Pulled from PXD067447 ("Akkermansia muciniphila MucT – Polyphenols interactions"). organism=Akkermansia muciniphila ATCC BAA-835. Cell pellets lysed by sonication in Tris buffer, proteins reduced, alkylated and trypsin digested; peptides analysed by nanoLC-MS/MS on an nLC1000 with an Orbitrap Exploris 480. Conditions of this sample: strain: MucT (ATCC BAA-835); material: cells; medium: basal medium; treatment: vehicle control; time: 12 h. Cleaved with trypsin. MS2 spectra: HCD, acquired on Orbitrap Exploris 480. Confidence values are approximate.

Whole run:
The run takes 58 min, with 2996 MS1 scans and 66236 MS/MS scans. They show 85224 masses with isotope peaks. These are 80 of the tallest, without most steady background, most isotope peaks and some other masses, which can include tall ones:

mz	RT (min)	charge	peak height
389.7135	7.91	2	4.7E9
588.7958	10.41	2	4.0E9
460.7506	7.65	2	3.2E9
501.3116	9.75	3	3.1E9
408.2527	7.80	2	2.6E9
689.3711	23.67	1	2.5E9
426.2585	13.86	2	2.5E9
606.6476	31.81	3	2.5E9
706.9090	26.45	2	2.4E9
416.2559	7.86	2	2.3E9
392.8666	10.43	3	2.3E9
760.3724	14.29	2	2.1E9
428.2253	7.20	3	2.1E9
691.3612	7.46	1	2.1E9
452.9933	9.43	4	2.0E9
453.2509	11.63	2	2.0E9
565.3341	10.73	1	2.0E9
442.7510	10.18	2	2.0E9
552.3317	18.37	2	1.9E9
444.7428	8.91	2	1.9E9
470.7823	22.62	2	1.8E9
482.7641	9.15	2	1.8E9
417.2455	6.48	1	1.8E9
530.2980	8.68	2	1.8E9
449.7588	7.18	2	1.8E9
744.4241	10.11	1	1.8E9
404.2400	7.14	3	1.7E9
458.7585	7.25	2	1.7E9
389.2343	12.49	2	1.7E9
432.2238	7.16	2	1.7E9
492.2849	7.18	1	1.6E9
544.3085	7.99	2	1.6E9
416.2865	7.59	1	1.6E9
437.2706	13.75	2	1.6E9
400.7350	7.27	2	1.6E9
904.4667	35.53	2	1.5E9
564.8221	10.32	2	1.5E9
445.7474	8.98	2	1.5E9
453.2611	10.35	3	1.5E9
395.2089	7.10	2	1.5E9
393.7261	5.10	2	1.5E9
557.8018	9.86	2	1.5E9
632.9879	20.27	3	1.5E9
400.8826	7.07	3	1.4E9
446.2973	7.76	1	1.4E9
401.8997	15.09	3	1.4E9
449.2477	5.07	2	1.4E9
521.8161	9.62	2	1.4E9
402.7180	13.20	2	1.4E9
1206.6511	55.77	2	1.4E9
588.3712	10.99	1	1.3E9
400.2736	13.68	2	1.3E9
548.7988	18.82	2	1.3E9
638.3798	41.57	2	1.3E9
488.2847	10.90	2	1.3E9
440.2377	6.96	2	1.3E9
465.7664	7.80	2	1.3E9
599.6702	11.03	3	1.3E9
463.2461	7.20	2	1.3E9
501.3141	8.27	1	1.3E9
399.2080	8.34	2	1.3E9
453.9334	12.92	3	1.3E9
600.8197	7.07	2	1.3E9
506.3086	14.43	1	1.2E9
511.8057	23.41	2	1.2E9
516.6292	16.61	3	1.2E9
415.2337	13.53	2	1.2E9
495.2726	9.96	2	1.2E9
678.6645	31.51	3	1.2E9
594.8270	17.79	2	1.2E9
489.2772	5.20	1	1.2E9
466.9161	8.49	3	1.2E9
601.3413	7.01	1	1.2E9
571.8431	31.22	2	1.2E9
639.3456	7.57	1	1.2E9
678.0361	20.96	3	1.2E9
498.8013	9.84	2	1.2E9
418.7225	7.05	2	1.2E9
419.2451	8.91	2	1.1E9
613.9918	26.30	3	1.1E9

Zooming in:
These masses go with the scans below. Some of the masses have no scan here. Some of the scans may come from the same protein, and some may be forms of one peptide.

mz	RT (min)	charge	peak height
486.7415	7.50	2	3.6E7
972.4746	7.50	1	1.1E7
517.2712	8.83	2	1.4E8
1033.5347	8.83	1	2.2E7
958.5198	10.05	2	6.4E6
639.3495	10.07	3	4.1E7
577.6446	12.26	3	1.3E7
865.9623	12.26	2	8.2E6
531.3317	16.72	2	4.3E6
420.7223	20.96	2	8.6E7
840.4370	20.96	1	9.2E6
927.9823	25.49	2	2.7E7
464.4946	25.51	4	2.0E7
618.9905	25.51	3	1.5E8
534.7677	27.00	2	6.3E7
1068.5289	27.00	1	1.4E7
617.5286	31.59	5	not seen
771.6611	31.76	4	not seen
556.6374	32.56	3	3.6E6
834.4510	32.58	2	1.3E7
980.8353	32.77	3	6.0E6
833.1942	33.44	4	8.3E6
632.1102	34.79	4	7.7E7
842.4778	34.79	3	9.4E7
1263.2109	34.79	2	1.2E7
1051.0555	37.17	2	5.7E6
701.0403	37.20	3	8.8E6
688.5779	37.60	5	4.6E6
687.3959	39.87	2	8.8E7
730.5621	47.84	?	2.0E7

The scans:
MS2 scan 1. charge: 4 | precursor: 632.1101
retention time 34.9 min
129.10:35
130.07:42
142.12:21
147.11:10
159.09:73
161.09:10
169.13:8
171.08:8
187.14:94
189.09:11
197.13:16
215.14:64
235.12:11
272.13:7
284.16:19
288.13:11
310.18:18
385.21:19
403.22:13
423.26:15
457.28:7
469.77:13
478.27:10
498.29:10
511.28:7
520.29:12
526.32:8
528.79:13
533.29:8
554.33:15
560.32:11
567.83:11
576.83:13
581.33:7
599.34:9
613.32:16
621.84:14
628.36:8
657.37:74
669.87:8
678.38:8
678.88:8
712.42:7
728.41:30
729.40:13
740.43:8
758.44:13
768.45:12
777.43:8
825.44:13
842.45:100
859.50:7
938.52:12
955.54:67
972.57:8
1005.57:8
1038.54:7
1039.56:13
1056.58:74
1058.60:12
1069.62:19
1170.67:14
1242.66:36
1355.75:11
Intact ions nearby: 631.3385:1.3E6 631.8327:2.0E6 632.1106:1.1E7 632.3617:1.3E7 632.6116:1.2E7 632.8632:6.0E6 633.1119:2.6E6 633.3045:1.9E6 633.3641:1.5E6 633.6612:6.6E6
Peak annotations:
m/z 147.11: y1 +K
m/z 310.18: y2 +Y
m/z 423.26: y3 +L
m/z 560.32: y4 +H
m/z 657.37: y5 +P
m/z 728.41: y6 +A
m/z 842.45: y7 +N
m/z 955.54: y8 +L
m/z 478.27: y8^2
m/z 1056.58: y9 +T
m/z 528.79: y9^2
m/z 1242.66: y10 +W
m/z 621.84: y10^2
m/z 1355.75: y11 +L
m/z 678.38: y11^2
m/z 777.43: y13^2 +PT
m/z 599.34: y15^3 +KN
m/z 1005.57: y17^2 +TL
m/z 215.14: b2 +IT
m/z 403.22: b4 +ST
m/z 972.57: b9
m/z 1069.62: b10 +P
m/z 1170.67: b11 +T
m/z 129.10: y1-H2O
m/z 1039.56: y9-NH3
m/z 613.32: y10-NH3^2
m/z 669.87: y11-NH3^2
m/z 197.13: b2-H2O
m/z 284.16: b3-H2O
m/z 385.21: b4-H2O
m/z 498.29: b5-H2O
m/z 526.32: b10-H2O^2
m/z 576.83: b11-H2O^2
m/z 187.14: a2
m/z 161.09: int(TS-CO)
m/z 171.08: int(TS-H2O)
m/z 189.09: int(TS)
m/z 235.12: int(PH)
m/z 288.13: int(WT)
m/z 457.28: int(TLKN)
m/z 159.09: imm W
m/z 678.88: y11^2 13C
Sequence: ITSTLTLKNPTLWTLNAPHLYK
Confidence in the match: 0.99
Source protein: Glycoside hydrolase family 2 sugar binding (Amuc_0290, B2UMS6)

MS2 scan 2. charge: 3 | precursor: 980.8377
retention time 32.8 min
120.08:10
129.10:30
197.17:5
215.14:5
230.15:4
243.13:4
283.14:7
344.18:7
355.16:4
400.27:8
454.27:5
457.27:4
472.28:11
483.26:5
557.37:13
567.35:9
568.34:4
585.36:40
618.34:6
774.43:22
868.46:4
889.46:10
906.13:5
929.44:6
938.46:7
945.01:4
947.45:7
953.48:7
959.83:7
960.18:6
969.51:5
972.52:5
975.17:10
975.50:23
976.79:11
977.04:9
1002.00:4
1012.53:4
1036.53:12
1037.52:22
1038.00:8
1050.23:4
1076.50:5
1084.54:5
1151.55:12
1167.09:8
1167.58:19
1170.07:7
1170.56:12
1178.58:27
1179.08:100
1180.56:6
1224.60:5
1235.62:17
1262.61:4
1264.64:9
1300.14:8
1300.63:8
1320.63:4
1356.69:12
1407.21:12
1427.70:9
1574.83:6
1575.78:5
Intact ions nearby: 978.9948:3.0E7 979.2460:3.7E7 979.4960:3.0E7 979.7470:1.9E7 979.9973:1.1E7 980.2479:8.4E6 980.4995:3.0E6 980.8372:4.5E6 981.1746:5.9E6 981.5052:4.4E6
Peak annotations:
m/z 400.27: y3 +RPK
m/z 618.34: y5 +MS
m/z 774.43: y7 +GV
m/z 889.46: y8 +D
m/z 1036.53: y9 +F
m/z 1151.55: y10 +D
m/z 1264.64: y11 +L
m/z 1427.70: y12 +Y
m/z 1178.58: y21^2
m/z 230.15: b2 +KT
m/z 472.28: b4 +LE
m/z 585.36: b5 +I
m/z 129.10: y1-H2O
m/z 1170.07: y21-NH3^2
m/z 454.27: b4-H2O
m/z 567.35: b5-H2O
m/z 1262.61: b23-NH3^2
m/z 557.37: a5
m/z 975.17: precursor-NH3^3
m/z 344.18: int(TLE)
m/z 355.16: int(PADA)
m/z 457.27: int(TLEI)
m/z 483.26: int(PADAK)
m/z 120.08: imm F
m/z 975.50: precursor-NH3^3 13C
Sequence: KTLEIPADAKGNQFYLDFDGVMSRPK
Confidence in the match: 0.90
Source protein: Glycoside hydrolase family 2 sugar binding (Amuc_0290, B2UMS6)

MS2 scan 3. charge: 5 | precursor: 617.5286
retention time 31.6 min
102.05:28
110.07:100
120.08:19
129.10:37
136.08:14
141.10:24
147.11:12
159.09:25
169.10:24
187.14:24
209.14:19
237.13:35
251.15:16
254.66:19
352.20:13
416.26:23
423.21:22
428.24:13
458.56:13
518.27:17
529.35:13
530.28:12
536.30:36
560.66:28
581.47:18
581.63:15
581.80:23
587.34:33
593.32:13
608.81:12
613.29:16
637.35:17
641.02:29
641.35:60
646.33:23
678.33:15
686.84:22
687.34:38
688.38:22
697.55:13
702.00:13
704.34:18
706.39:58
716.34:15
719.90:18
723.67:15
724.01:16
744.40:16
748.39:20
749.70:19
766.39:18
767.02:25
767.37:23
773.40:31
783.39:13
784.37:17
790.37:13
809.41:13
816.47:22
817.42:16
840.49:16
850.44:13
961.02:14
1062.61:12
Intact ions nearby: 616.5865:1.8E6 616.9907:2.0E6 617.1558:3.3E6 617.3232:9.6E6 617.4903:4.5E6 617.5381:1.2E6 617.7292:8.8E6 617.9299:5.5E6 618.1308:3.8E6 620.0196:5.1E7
Peak annotations:
m/z 147.11: y1 +K
m/z 587.34: y5
m/z 688.38: y6 +T
m/z 816.47: y7 +K
m/z 1062.61: y9 +FV
m/z 961.02: y16^2
m/z 641.02: y16^3
m/z 706.39: y18^3 +PV
m/z 744.40: y19^3 +N
m/z 773.40: y20^3 +S
m/z 237.13: b2 +HV
m/z 423.21: b3 +W
m/z 536.30: b4 +L
m/z 637.35: b5 +T
m/z 766.39: b6 +E
m/z 129.10: y1-H2O
m/z 748.39: b6-H2O
m/z 209.14: a2
m/z 102.05: imm E
m/z 110.07: imm H
m/z 120.08: imm F
m/z 159.09: imm W
m/z 641.35: y16^3 13C
Sequence: HVWLTESNPVHIEHWGVFVKTPEITK
Confidence in the match: 0.99
Source protein: Glycoside hydrolase family 2 sugar binding (Amuc_0290, B2UMS6)

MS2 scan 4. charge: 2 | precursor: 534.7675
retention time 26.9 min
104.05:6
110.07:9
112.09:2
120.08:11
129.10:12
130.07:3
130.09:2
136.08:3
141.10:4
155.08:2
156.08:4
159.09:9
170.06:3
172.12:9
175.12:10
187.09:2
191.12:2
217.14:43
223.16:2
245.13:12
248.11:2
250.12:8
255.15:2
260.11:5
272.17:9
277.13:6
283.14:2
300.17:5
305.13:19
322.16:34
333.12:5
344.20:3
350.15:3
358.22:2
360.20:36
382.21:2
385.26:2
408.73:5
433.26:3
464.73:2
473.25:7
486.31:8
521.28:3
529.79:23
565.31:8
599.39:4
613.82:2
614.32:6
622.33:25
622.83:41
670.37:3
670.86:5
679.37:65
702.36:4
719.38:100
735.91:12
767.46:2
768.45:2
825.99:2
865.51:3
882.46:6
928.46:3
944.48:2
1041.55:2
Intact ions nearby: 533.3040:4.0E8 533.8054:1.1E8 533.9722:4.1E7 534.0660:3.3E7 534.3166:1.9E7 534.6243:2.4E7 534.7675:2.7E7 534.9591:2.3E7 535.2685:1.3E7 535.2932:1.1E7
Peak annotations:
m/z 175.12: y1 +R
m/z 565.31: y5
m/z 622.33: y6 +G
m/z 719.38: y7 +P
m/z 360.20: y7^2
m/z 882.46: y8 +Y
m/z 350.15: b2 +WY
m/z 433.26: y3-H2O
m/z 702.36: y7-NH3
m/z 322.16: a2
m/z 112.09: imm R-NH3
m/z 136.08: imm Y
m/z 159.09: imm W
Sequence: WYPGGGIYR
Confidence in the match: 0.99
Source protein: Glycoside hydrolase family 2 sugar binding (Amuc_0290, B2UMS6)

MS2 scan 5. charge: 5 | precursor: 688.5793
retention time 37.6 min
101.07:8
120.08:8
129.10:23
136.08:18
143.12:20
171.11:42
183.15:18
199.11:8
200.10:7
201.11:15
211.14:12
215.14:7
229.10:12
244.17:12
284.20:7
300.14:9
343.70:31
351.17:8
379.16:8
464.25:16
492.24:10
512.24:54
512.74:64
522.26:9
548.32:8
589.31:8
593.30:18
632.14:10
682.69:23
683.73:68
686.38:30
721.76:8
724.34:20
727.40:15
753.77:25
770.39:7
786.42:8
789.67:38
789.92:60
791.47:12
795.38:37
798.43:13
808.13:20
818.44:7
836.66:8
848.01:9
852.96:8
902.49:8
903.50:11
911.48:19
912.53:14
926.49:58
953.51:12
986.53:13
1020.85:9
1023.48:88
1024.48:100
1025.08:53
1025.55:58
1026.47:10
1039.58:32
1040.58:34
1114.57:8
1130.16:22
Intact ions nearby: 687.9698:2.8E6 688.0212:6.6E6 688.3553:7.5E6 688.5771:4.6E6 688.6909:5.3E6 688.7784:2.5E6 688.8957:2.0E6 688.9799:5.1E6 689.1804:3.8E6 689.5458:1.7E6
Peak annotations:
m/z 686.38: y7
m/z 343.70: y7^2
m/z 1114.57: y11
m/z 953.51: y28^3
m/z 986.53: y29^3 +V
m/z 171.11: b2 +AV
m/z 284.20: b3 +I
m/z 129.10: y1-H2O
m/z 911.48: y9-NH3
m/z 1039.58: b21-H2O^2
m/z 143.12: a2
Sequence: AVIPTVTEEILDGGKIVASTTTKGEEIPAGEKGK
Confidence in the match: 0.60
Source protein: Glycoside hydrolase family 2 sugar binding (Amuc_0290, B2UMS6), if the peptide is right
Likely interfering peptide: AKVVEAEAQIPMAMAEAFR [z=3] - y4 522.26, y5 593.30, y6 724.34, b7 727.40, y7 795.38, b8 798.43, b9 926.49, y9 1023.48

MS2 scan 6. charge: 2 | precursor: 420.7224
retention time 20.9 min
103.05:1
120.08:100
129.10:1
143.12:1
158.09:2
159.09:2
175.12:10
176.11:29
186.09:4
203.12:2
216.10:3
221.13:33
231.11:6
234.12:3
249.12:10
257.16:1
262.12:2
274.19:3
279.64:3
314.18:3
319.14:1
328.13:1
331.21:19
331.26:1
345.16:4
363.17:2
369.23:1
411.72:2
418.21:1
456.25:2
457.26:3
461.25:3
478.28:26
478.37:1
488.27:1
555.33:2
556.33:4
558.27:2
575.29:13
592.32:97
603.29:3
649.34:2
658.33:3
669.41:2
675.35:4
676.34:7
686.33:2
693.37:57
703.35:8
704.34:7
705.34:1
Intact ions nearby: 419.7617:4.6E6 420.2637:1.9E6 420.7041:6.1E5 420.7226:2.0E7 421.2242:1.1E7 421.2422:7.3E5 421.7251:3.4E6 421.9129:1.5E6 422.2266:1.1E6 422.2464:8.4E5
Peak annotations:
m/z 175.12: y1 +R
m/z 274.19: y2 +V
m/z 331.21: y3 +G
m/z 478.28: y4 +F
m/z 592.32: y5 +N
m/z 693.37: y6 +T
m/z 249.12: b2 +FT
m/z 363.17: b3 +N
m/z 158.09: y1-NH3
m/z 257.16: y2-NH3
m/z 314.18: y3-NH3
m/z 461.25: y4-NH3
m/z 575.29: y5-NH3
m/z 675.35: y6-H2O
m/z 676.34: y6-NH3
m/z 231.11: b2-H2O
m/z 345.16: b3-H2O
m/z 221.13: a2
m/z 411.72: precursor-H2O^2
m/z 216.10: int(TN)
m/z 234.12: int(NF-CO)
m/z 262.12: int(NF)
m/z 319.14: int(NFG)
m/z 418.21: int(NFGV)
m/z 120.08: imm F
Sequence: FTNFGVR
Confidence in the match: 0.99
Source protein: Glycoside hydrolase family 2 sugar binding (Amuc_0290, B2UMS6)

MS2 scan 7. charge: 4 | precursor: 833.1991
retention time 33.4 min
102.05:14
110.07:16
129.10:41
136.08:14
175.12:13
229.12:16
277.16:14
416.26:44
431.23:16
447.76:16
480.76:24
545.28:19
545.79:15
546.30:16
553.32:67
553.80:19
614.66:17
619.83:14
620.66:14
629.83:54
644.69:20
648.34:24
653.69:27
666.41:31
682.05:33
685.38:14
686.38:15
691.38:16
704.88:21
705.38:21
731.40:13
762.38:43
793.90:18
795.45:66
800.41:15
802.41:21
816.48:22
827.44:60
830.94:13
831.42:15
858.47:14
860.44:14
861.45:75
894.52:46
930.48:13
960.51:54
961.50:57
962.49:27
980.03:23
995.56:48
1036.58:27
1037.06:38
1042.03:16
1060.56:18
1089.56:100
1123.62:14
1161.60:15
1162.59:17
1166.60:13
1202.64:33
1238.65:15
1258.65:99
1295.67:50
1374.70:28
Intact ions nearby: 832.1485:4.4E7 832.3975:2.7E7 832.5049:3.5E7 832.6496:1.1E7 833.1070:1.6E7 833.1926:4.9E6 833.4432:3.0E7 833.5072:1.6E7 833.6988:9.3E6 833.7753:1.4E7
Peak annotations:
m/z 731.40: y7
m/z 860.44: y8 +E
m/z 961.50: y9 +T
m/z 1060.56: y10 +V
m/z 1161.60: y11 +T
m/z 1258.65: y12 +P
m/z 629.83: y12^2
m/z 686.38: y13^2 +I
m/z 685.38: b7
m/z 800.41: b8 +D
m/z 930.48: b18^2
m/z 620.66: b18^3
m/z 980.03: b19^2 +V
m/z 653.69: b19^3
m/z 1036.58: b20^2 +I
m/z 691.38: b20^3
m/z 129.10: y1-H2O
m/z 1042.03: y20-H2O^2
m/z 102.05: imm E
Sequence: SAAKVEVDTTVKNTTDKAVIPTVTEEILDGGK
Confidence in the match: 0.90
Source protein: Glycoside hydrolase family 2 sugar binding (Amuc_0290, B2UMS6)
Likely interfering peptide: RLFESEVVEIGDQTVEIHGIAR [z=3] - y1 175.12, y4 416.26, y5 553.32, y6 666.41, b6 762.38, y7 795.45, b7 861.45, y8 894.52, b8 960.51, y9 995.56, b9 1089.56, y10 1123.62, b10 1202.64, y11 1238.65, y12 1295.67, b12 1374.70

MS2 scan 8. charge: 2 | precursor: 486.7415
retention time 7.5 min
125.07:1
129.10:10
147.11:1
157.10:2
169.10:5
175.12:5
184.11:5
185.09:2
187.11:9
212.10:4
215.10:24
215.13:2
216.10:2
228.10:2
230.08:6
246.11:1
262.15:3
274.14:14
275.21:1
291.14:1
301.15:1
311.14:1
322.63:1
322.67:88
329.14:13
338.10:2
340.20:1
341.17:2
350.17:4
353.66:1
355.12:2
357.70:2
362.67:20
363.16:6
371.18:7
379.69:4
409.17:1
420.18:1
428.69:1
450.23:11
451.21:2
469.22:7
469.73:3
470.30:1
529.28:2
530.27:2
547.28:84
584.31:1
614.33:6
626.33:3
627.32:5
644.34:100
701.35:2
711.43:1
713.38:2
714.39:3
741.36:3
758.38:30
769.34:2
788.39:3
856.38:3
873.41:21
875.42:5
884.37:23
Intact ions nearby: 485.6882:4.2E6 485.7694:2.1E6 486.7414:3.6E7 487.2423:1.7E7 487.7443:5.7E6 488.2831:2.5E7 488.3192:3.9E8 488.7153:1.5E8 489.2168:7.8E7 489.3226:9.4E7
Peak annotations:
m/z 175.12: y1 +R
m/z 262.15: y2 +S
m/z 450.23: y4 +ST
m/z 547.28: y5 +P
m/z 274.14: y5^2
m/z 644.34: y6 +P
m/z 322.67: y6^2
m/z 758.38: y7 +N
m/z 379.69: y7^2
m/z 873.41: y8 +D
m/z 215.10: b2 +VD
m/z 329.14: b3 +N
m/z 529.28: y5-H2O
m/z 626.33: y6-H2O
m/z 627.32: y6-NH3
m/z 741.36: y7-NH3
m/z 371.18: y7-NH3^2
m/z 856.38: y8-NH3
m/z 428.69: y8-NH3^2
m/z 311.14: b3-H2O
m/z 409.17: b4-NH3
m/z 187.11: a2
m/z 301.15: a3
m/z 157.10: int(PS-CO)
m/z 184.11: int(NP-CO)
m/z 185.09: int(PS)
m/z 212.10: int(NP)
m/z 230.08: int(DN)
Sequence: VDNPPSTSR
Confidence in the match: 0.99
Source protein: Glycoside hydrolase family 2 sugar binding (Amuc_0290, B2UMS6)

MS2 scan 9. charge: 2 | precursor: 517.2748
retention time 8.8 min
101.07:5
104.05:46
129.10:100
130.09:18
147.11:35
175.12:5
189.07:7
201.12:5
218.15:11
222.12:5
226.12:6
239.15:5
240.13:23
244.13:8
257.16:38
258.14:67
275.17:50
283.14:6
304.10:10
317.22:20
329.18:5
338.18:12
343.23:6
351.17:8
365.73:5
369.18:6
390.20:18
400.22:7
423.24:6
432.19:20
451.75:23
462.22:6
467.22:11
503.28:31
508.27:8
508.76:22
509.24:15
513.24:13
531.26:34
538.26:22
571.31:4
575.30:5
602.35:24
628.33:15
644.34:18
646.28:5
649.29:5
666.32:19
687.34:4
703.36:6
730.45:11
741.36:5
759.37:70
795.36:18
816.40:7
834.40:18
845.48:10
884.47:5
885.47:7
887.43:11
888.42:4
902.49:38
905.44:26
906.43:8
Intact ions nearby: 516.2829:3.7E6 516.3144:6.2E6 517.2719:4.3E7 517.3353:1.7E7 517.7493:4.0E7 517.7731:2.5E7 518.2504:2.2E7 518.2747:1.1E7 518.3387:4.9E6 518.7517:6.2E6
Peak annotations:
m/z 147.11: y1 +K
m/z 275.17: y2 +Q
m/z 390.20: y3 +D
m/z 503.28: y4 +I
m/z 602.35: y5 +V
m/z 730.45: y6 +K
m/z 365.73: y6^2
m/z 845.48: y7 +D
m/z 423.24: y7^2
m/z 902.49: y8 +G
m/z 451.75: y8^2
m/z 189.07: b2 +MG
m/z 304.10: b3 +D
m/z 432.19: b4 +K
m/z 531.26: b5 +V
m/z 644.34: b6 +I
m/z 759.37: b7 +D
m/z 887.43: b8 +Q
m/z 129.10: y1-H2O
m/z 130.09: y1-NH3
m/z 257.16: y2-H2O
m/z 258.14: y2-NH3
m/z 885.47: y8-NH3
m/z 741.36: b7-H2O
m/z 508.27: precursor-H2O^2
m/z 508.76: precursor-NH3^2
m/z 244.13: int(DK)
m/z 400.22: int(GDKV)
m/z 101.07: imm Q
m/z 104.05: imm M
Sequence: MGDKVIDQK
Confidence in the match: 0.90
Source protein: Glycoside hydrolase family 2 sugar binding (Amuc_0290, B2UMS6)

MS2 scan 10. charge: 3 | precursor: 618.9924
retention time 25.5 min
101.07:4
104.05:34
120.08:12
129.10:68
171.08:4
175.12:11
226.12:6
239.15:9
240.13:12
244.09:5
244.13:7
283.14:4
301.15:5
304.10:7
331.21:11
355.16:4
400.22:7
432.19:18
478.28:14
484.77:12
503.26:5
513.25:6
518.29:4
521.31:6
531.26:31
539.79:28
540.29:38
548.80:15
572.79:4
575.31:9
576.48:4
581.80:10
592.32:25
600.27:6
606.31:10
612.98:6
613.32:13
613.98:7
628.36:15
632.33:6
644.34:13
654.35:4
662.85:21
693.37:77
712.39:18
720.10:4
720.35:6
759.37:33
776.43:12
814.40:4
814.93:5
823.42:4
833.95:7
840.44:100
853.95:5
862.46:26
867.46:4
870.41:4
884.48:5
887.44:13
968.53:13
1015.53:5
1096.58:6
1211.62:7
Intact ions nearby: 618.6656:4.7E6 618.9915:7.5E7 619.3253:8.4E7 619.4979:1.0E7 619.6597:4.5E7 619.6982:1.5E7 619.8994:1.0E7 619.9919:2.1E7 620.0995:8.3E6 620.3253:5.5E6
Compared with scan 9, the neutral mass is about 821.42 Da heavier. Recurring here: scan 9's b3, b4, b5, b6, b7 and b8. Shifted by that mass, divided by the ion's charge: that scan's y1 to 968.53 (y8 here), y2 to 1096.58 (y9 here), y3 to 1211.62 (y10 here), y6^2 to 776.43 (y13^2 here), y7^2 to 833.95 (y14^2 here).
Peak annotations:
m/z 175.12: y1 +R
m/z 331.21: y3 +GV
m/z 478.28: y4 +F
m/z 592.32: y5 +N
m/z 693.37: y6 +T
m/z 840.44: y7 +F
m/z 968.53: y8 +K
m/z 484.77: y8^2
m/z 1096.58: y9 +Q
m/z 548.80: y9^2
m/z 1211.62: y10 +D
m/z 606.31: y10^2
m/z 662.85: y11^2 +I
m/z 712.39: y12^2 +V
m/z 776.43: y13^2 +K
m/z 833.95: y14^2 +D
m/z 862.46: y15^2 +G
m/z 575.31: y15^3
m/z 304.10: b3 +MGD
m/z 432.19: b4 +K
m/z 531.26: b5 +V
m/z 644.34: b6 +I
m/z 759.37: b7 +D
m/z 887.44: b8 +Q
m/z 1015.53: b9 +K
m/z 581.80: b10^2 +F
m/z 632.33: b11^2 +T
m/z 539.79: y9-H2O^2
m/z 540.29: y9-NH3^2
m/z 654.35: y11-NH3^2
m/z 853.95: y15-NH3^2
m/z 513.25: b5-H2O
m/z 572.79: b10-H2O^2
m/z 503.26: a5
m/z 612.98: precursor-H2O^3
m/z 613.32: precursor-NH3^3
m/z 244.09: int(DQ)
m/z 244.13: int(DK)
m/z 301.15: int(GDK)
m/z 400.22: int(GDKV)
m/z 101.07: imm Q
m/z 104.05: imm M
m/z 120.08: imm F
Sequence: MGDKVIDQKFTNFGVR
Confidence in the match: 0.99
Source protein: Glycoside hydrolase family 2 sugar binding (Amuc_0290, B2UMS6)

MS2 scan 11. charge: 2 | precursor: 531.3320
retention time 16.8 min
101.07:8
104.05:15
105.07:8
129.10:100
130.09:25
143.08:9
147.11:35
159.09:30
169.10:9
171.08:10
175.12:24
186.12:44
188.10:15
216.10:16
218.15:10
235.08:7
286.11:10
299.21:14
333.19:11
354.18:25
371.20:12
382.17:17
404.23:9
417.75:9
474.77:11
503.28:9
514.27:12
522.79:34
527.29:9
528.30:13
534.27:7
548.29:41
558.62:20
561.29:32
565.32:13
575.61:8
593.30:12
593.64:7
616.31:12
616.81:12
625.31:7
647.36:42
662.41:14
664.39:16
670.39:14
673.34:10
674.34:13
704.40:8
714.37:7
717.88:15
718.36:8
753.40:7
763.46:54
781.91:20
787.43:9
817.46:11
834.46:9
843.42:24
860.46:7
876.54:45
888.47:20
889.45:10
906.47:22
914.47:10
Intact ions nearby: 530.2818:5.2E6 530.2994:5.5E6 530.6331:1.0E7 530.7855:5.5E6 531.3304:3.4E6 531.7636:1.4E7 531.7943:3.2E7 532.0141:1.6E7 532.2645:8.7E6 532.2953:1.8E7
Peak annotations:
m/z 147.11: y1 +K
m/z 662.41: y6
m/z 763.46: y7 +T
m/z 876.54: y8 +I
m/z 186.12: b2 +GK
m/z 299.21: b3 +I
m/z 129.10: y1-H2O
m/z 130.09: y1-NH3
m/z 169.10: b2-NH3
Sequence: GKITSTLTLK
Confidence in the match: 0.90
Source protein: Glycoside hydrolase family 2 sugar binding (Amuc_0290, B2UMS6)
Likely interfering peptide: GGNGLVSFRR [z=2] - y1 175.12, b4 286.11, y4 565.32, y5 664.39, b9 888.47

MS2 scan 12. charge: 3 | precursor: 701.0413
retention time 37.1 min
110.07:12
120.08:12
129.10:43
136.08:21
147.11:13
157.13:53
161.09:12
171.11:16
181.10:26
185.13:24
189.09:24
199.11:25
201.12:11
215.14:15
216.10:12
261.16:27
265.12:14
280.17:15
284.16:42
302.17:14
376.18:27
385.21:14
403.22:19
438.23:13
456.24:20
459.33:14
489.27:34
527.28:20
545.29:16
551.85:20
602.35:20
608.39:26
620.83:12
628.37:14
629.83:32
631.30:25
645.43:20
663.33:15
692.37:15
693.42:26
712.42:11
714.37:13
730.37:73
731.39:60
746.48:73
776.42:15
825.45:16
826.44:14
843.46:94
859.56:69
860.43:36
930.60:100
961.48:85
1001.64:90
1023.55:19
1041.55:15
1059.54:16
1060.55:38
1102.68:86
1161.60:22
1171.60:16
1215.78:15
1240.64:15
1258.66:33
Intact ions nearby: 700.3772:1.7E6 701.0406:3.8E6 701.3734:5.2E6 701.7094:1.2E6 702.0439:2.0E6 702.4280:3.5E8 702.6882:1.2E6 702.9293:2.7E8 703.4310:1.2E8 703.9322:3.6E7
Compared with scan 7, this peptide measures about 1228.67 Da lighter. The peaks in common include scan 7's y7, y9, y10, y11, y12 and y12^2.
Peak annotations:
m/z 147.11: y1 +K
m/z 261.16: y3 +GG
m/z 376.18: y4 +D
m/z 489.27: y5 +L
m/z 602.35: y6 +I
m/z 731.39: y7 +E
m/z 961.48: y9 +TE
m/z 1060.55: y10 +V
m/z 1161.60: y11 +T
m/z 1258.66: y12 +P
m/z 629.83: y12^2
m/z 216.10: b2 +NT
m/z 631.30: b6
m/z 730.37: b7 +V
m/z 843.46: b8 +I
m/z 1041.55: b10 +PT
m/z 129.10: y1-H2O
m/z 1240.64: y12-H2O
m/z 620.83: y12-H2O^2
m/z 825.45: b8-H2O
m/z 826.44: b8-NH3
m/z 1023.55: b10-H2O
m/z 284.16: int(TVT-H2O)
m/z 302.17: int(TVT)
Sequence: NTTDKAVIPTVTEEILDGGK
Confidence in the match: 0.99
Source protein: Glycoside hydrolase family 2 sugar binding (Amuc_0290, B2UMS6)

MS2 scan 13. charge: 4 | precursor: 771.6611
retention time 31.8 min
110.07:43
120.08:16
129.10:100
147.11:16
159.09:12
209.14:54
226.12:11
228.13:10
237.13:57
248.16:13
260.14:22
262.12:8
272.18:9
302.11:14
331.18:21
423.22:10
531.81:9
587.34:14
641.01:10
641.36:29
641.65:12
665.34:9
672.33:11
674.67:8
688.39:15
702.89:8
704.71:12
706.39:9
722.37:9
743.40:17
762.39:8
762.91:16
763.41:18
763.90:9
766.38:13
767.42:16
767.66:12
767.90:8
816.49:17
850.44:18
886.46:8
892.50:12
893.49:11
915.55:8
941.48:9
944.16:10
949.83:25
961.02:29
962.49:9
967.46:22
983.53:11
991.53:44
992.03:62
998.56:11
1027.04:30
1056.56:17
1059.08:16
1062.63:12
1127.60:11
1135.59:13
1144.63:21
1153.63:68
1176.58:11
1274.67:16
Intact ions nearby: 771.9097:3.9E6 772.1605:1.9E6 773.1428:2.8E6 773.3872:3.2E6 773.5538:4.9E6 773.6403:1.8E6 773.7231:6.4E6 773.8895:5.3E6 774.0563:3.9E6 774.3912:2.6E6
The same neutral mass as scan 3, at another charge and at about the same time. The peaks in common include scan 3's y1, y5, y6, y7, y9, y16^2, y16^3 and y18^3.
Peak annotations:
m/z 147.11: y1 +K
m/z 248.16: y2 +T
m/z 587.34: y5 +PEI
m/z 688.39: y6 +T
m/z 816.49: y7 +K
m/z 915.55: y8 +V
m/z 1062.63: y9 +F
m/z 531.81: y9^2
m/z 702.89: y12^2 +WGV
m/z 892.50: y15^2 +IEH
m/z 961.02: y16^2 +H
m/z 641.01: y16^3
m/z 1059.08: y18^2 +PV
m/z 706.39: y18^3
m/z 1274.67: y22^2
m/z 949.83: y24^3 +WL
m/z 237.13: b2 +HV
m/z 423.22: b3 +W
m/z 766.38: b6 +LTE
m/z 967.46: b8 +SN
m/z 641.65: b16^3
m/z 674.67: b17^3 +V
m/z 129.10: y1-H2O
m/z 762.91: y13-NH3^2
m/z 209.14: a2
m/z 110.07: imm H
m/z 120.08: imm F
m/z 159.09: imm W
m/z 763.41: y13-NH3^2 13C
Sequence: HVWLTESNPVHIEHWGVFVKTPEITK
Confidence in the match: 0.98
Source protein: Glycoside hydrolase family 2 sugar binding (Amuc_0290, B2UMS6)

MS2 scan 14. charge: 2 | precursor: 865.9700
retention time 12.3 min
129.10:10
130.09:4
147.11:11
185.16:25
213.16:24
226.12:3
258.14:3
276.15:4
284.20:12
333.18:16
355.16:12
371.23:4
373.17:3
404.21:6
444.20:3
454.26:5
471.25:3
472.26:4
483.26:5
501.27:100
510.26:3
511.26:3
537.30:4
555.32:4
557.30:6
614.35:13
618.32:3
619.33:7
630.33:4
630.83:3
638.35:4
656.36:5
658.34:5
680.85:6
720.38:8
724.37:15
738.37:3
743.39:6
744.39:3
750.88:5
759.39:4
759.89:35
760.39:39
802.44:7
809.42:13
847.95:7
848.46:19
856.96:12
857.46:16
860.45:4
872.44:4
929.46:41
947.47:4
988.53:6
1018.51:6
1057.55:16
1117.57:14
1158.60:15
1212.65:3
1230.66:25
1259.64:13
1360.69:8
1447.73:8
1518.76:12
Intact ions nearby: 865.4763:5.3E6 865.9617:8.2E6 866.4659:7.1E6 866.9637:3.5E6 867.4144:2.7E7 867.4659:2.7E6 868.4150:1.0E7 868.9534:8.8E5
Peak annotations:
m/z 147.11: y1 +K
m/z 276.15: y2 +E
m/z 333.18: y3 +G
m/z 404.21: y4 +A
m/z 501.27: y5 +P
m/z 614.35: y6 +I
m/z 743.39: y7 +E
m/z 872.44: y8 +E
m/z 929.46: y9 +G
m/z 1057.55: y10 +K
m/z 1158.60: y11 +T
m/z 1259.64: y12 +T
m/z 630.33: y12^2
m/z 1360.69: y13 +T
m/z 680.85: y13^2
m/z 1447.73: y14 +S
m/z 724.37: y14^2
m/z 1518.76: y15 +A
m/z 759.89: y15^2
m/z 809.42: y16^2 +V
m/z 213.16: b2 +IV
m/z 284.20: b3 +A
m/z 371.23: b4 +S
m/z 988.53: b10
m/z 1117.57: b11 +E
m/z 1230.66: b12 +I
m/z 129.10: y1-H2O
m/z 130.09: y1-NH3
m/z 258.14: y2-H2O
m/z 483.26: y5-H2O
m/z 750.88: y15-H2O^2
m/z 454.26: b5-H2O
m/z 555.32: b6-H2O
m/z 656.36: b7-H2O
m/z 1212.65: b12-H2O
m/z 185.16: a2
m/z 856.96: precursor-H2O^2
m/z 226.12: int(PAG)
m/z 355.16: int(PAGE)
m/z 760.39: y15^2 13C
m/z 857.46: precursor-H2O^2 13C
Sequence: IVASTTTKGEEIPAGEK
Confidence in the match: 0.90
Source protein: Glycoside hydrolase family 2 sugar binding (Amuc_0290, B2UMS6)

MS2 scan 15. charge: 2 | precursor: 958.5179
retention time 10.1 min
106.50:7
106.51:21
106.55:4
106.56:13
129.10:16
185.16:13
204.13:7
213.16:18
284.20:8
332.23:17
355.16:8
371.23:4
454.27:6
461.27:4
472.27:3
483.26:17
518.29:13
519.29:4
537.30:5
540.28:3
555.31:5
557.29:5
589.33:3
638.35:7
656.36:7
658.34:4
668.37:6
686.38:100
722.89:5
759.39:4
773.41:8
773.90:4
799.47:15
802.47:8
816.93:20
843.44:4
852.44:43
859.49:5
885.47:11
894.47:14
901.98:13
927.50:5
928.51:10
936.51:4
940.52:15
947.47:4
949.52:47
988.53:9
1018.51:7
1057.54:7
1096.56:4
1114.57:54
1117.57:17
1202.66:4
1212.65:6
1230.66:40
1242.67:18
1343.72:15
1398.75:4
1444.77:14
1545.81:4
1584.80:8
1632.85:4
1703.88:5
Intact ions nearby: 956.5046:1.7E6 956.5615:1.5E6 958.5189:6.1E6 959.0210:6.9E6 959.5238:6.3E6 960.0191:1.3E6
Compared with scan 14, this peptide measures about 185.10 Da heavier. Shared peaks include that scan's b2, b3, b4, b10, b11 and b12. Shifted by that mass: scan 14's y6 to 799.47 (y8 here), y7 to 928.51 (y9 here), y8 to 1057.54 (y10 here), y9 to 1114.57 (y11 here), y10 to 1242.67 (y12 here).
Peak annotations:
m/z 204.13: y2 +GK
m/z 332.23: y3 +K
m/z 461.27: y4 +E
m/z 518.29: y5 +G
m/z 589.33: y6 +A
m/z 686.38: y7 +P
m/z 799.47: y8 +I
m/z 928.51: y9 +E
m/z 1057.54: y10 +E
m/z 1114.57: y11 +G
m/z 1242.67: y12 +K
m/z 1343.72: y13 +T
m/z 1444.77: y14 +T
m/z 722.89: y14^2
m/z 1545.81: y15 +T
m/z 773.41: y15^2
m/z 1632.85: y16 +S
m/z 816.93: y16^2
m/z 1703.88: y17 +A
m/z 852.44: y17^2
m/z 901.98: y18^2 +V
m/z 213.16: b2 +IV
m/z 284.20: b3 +A
m/z 371.23: b4 +S
m/z 472.27: b5 +T
m/z 802.47: b8 +TTK
m/z 859.49: b9 +G
m/z 988.53: b10 +E
m/z 1117.57: b11 +E
m/z 1230.66: b12 +I
m/z 1398.75: b14 +PA
m/z 1584.80: b16 +GE
m/z 885.47: b18^2 +KG
m/z 129.10: y1-H2O
m/z 668.37: y7-H2O
m/z 1096.56: y11-H2O
m/z 843.44: y17-H2O^2
m/z 454.27: b5-H2O
m/z 555.31: b6-H2O
m/z 656.36: b7-H2O
m/z 1212.65: b12-H2O
m/z 185.16: a2
m/z 1202.66: a12
m/z 949.52: precursor-H2O^2
m/z 355.16: int(PAGE)
m/z 483.26: int(PAGEK)
m/z 540.28: int(PAGEKG)
Sequence: IVASTTTKGEEIPAGEKGK
Confidence in the match: 0.99
Source protein: Glycoside hydrolase family 2 sugar binding (Amuc_0290, B2UMS6)

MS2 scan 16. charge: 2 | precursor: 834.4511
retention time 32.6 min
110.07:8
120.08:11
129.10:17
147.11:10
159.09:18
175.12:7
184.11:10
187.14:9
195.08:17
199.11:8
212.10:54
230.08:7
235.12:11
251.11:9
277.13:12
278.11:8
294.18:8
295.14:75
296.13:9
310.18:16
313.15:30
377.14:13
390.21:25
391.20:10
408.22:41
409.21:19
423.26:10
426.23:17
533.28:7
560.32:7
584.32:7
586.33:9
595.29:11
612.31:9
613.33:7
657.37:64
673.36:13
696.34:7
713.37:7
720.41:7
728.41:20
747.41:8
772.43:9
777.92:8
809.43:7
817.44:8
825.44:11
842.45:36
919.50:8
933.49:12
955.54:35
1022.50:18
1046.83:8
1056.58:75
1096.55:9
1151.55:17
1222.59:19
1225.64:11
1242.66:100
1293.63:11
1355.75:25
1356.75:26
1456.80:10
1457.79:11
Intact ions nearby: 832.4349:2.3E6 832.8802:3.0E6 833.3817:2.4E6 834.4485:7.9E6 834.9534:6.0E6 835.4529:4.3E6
Relative to scan 1, the neutral mass is about 857.52 Da lighter. Recurring here: scan 1's y4, y5, y6, y7, y8, y9, y10 and y11. Shifted by that mass: scan 1's b10 to 212.10 (b2 here), b11 to 313.15 (b3 here).
Peak annotations:
m/z 147.11: y1 +K
m/z 310.18: y2 +Y
m/z 423.26: y3 +L
m/z 560.32: y4 +H
m/z 657.37: y5 +P
m/z 728.41: y6 +A
m/z 842.45: y7 +N
m/z 955.54: y8 +L
m/z 1056.58: y9 +T
m/z 1242.66: y10 +W
m/z 1355.75: y11 +L
m/z 1456.80: y12 +T
m/z 212.10: b2 +NP
m/z 313.15: b3 +T
m/z 426.23: b4 +L
m/z 612.31: b5 +W
m/z 713.37: b6 +T
m/z 129.10: y1-H2O
m/z 1225.64: y10-NH3
m/z 613.33: y10-NH3^2
m/z 195.08: b2-NH3
m/z 295.14: b3-H2O
m/z 296.13: b3-NH3
m/z 408.22: b4-H2O
m/z 409.21: b4-NH3
m/z 595.29: b5-NH3
m/z 184.11: a2
m/z 584.32: a5
m/z 825.44: precursor-H2O^2
m/z 199.11: int(PT)
m/z 235.12: int(PH)
m/z 110.07: imm H
m/z 159.09: imm W
m/z 1356.75: y11 13C
m/z 1457.79: y12 13C
Sequence: NPTLWTLNAPHLYK
Confidence in the match: 0.99
Source protein: Glycoside hydrolase family 2 sugar binding (Amuc_0290, B2UMS6)

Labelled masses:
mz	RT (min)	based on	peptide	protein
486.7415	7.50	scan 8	VDNPPSTSR	Glycoside hydrolase family 2 sugar binding (B2UMS6)
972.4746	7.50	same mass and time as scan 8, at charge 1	VDNPPSTSR	Glycoside hydrolase family 2 sugar binding (B2UMS6)
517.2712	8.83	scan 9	MGDKVIDQK	Glycoside hydrolase family 2 sugar binding (B2UMS6)
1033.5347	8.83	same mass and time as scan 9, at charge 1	MGDKVIDQK	Glycoside hydrolase family 2 sugar binding (B2UMS6)
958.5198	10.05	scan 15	IVASTTTKGEEIPAGEKGK	Glycoside hydrolase family 2 sugar binding (B2UMS6)
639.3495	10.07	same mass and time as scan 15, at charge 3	IVASTTTKGEEIPAGEKGK	Glycoside hydrolase family 2 sugar binding (B2UMS6)
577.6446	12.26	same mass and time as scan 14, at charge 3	IVASTTTKGEEIPAGEK	Glycoside hydrolase family 2 sugar binding (B2UMS6)
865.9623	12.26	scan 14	IVASTTTKGEEIPAGEK	Glycoside hydrolase family 2 sugar binding (B2UMS6)
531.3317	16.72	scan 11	GKITSTLTLK	Glycoside hydrolase family 2 sugar binding (B2UMS6)
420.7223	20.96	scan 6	FTNFGVR	Glycoside hydrolase family 2 sugar binding (B2UMS6)
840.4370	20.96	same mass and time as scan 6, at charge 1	FTNFGVR	Glycoside hydrolase family 2 sugar binding (B2UMS6)
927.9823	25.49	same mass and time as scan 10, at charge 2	MGDKVIDQKFTNFGVR	Glycoside hydrolase family 2 sugar binding (B2UMS6)
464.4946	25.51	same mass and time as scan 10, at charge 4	MGDKVIDQKFTNFGVR	Glycoside hydrolase family 2 sugar binding (B2UMS6)
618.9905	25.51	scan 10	MGDKVIDQKFTNFGVR	Glycoside hydrolase family 2 sugar binding (B2UMS6)
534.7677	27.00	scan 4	WYPGGGIYR	Glycoside hydrolase family 2 sugar binding (B2UMS6)
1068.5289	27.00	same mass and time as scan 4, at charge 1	WYPGGGIYR	Glycoside hydrolase family 2 sugar binding (B2UMS6)
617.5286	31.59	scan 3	HVWLTESNPVHIEHWGVFVKTPEITK	Glycoside hydrolase family 2 sugar binding (B2UMS6)
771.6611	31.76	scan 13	HVWLTESNPVHIEHWGVFVKTPEITK	Glycoside hydrolase family 2 sugar binding (B2UMS6)
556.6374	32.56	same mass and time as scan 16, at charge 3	NPTLWTLNAPHLYK	Glycoside hydrolase family 2 sugar binding (B2UMS6)
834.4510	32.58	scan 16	NPTLWTLNAPHLYK	Glycoside hydrolase family 2 sugar binding (B2UMS6)
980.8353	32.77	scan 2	KTLEIPADAKGNQFYLDFDGVMSRPK	Glycoside hydrolase family 2 sugar binding (B2UMS6)
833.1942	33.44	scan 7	SAAKVEVDTTVKNTTDKAVIPTVTEEILDGGK	Glycoside hydrolase family 2 sugar binding (B2UMS6)
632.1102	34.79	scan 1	ITSTLTLKNPTLWTLNAPHLYK	Glycoside hydrolase family 2 sugar binding (B2UMS6)
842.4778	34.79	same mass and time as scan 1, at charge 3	ITSTLTLKNPTLWTLNAPHLYK	Glycoside hydrolase family 2 sugar binding (B2UMS6)
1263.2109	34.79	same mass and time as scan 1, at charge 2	ITSTLTLKNPTLWTLNAPHLYK	Glycoside hydrolase family 2 sugar binding (B2UMS6)
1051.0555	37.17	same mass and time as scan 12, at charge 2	NTTDKAVIPTVTEEILDGGK	Glycoside hydrolase family 2 sugar binding (B2UMS6)
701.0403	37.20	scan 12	NTTDKAVIPTVTEEILDGGK	Glycoside hydrolase family 2 sugar binding (B2UMS6)
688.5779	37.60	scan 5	AVIPTVTEEILDGGKIVASTTTKGEEIPAGEKGK (uncertain)	Glycoside hydrolase family 2 sugar binding (B2UMS6), if the peptide is right
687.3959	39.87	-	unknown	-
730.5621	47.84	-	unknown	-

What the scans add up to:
- Scans 1, 2, 3, 4, 6, 7, 8, 9, 10, 11, 12, 13, 14, 15 and 16: 14 peptides of Glycoside hydrolase family 2 sugar binding (Amuc_0290, B2UMS6). These scans cover residues 247-272, 310-426 and 433-448 of its 986 residues. Scan 5 may belong here too.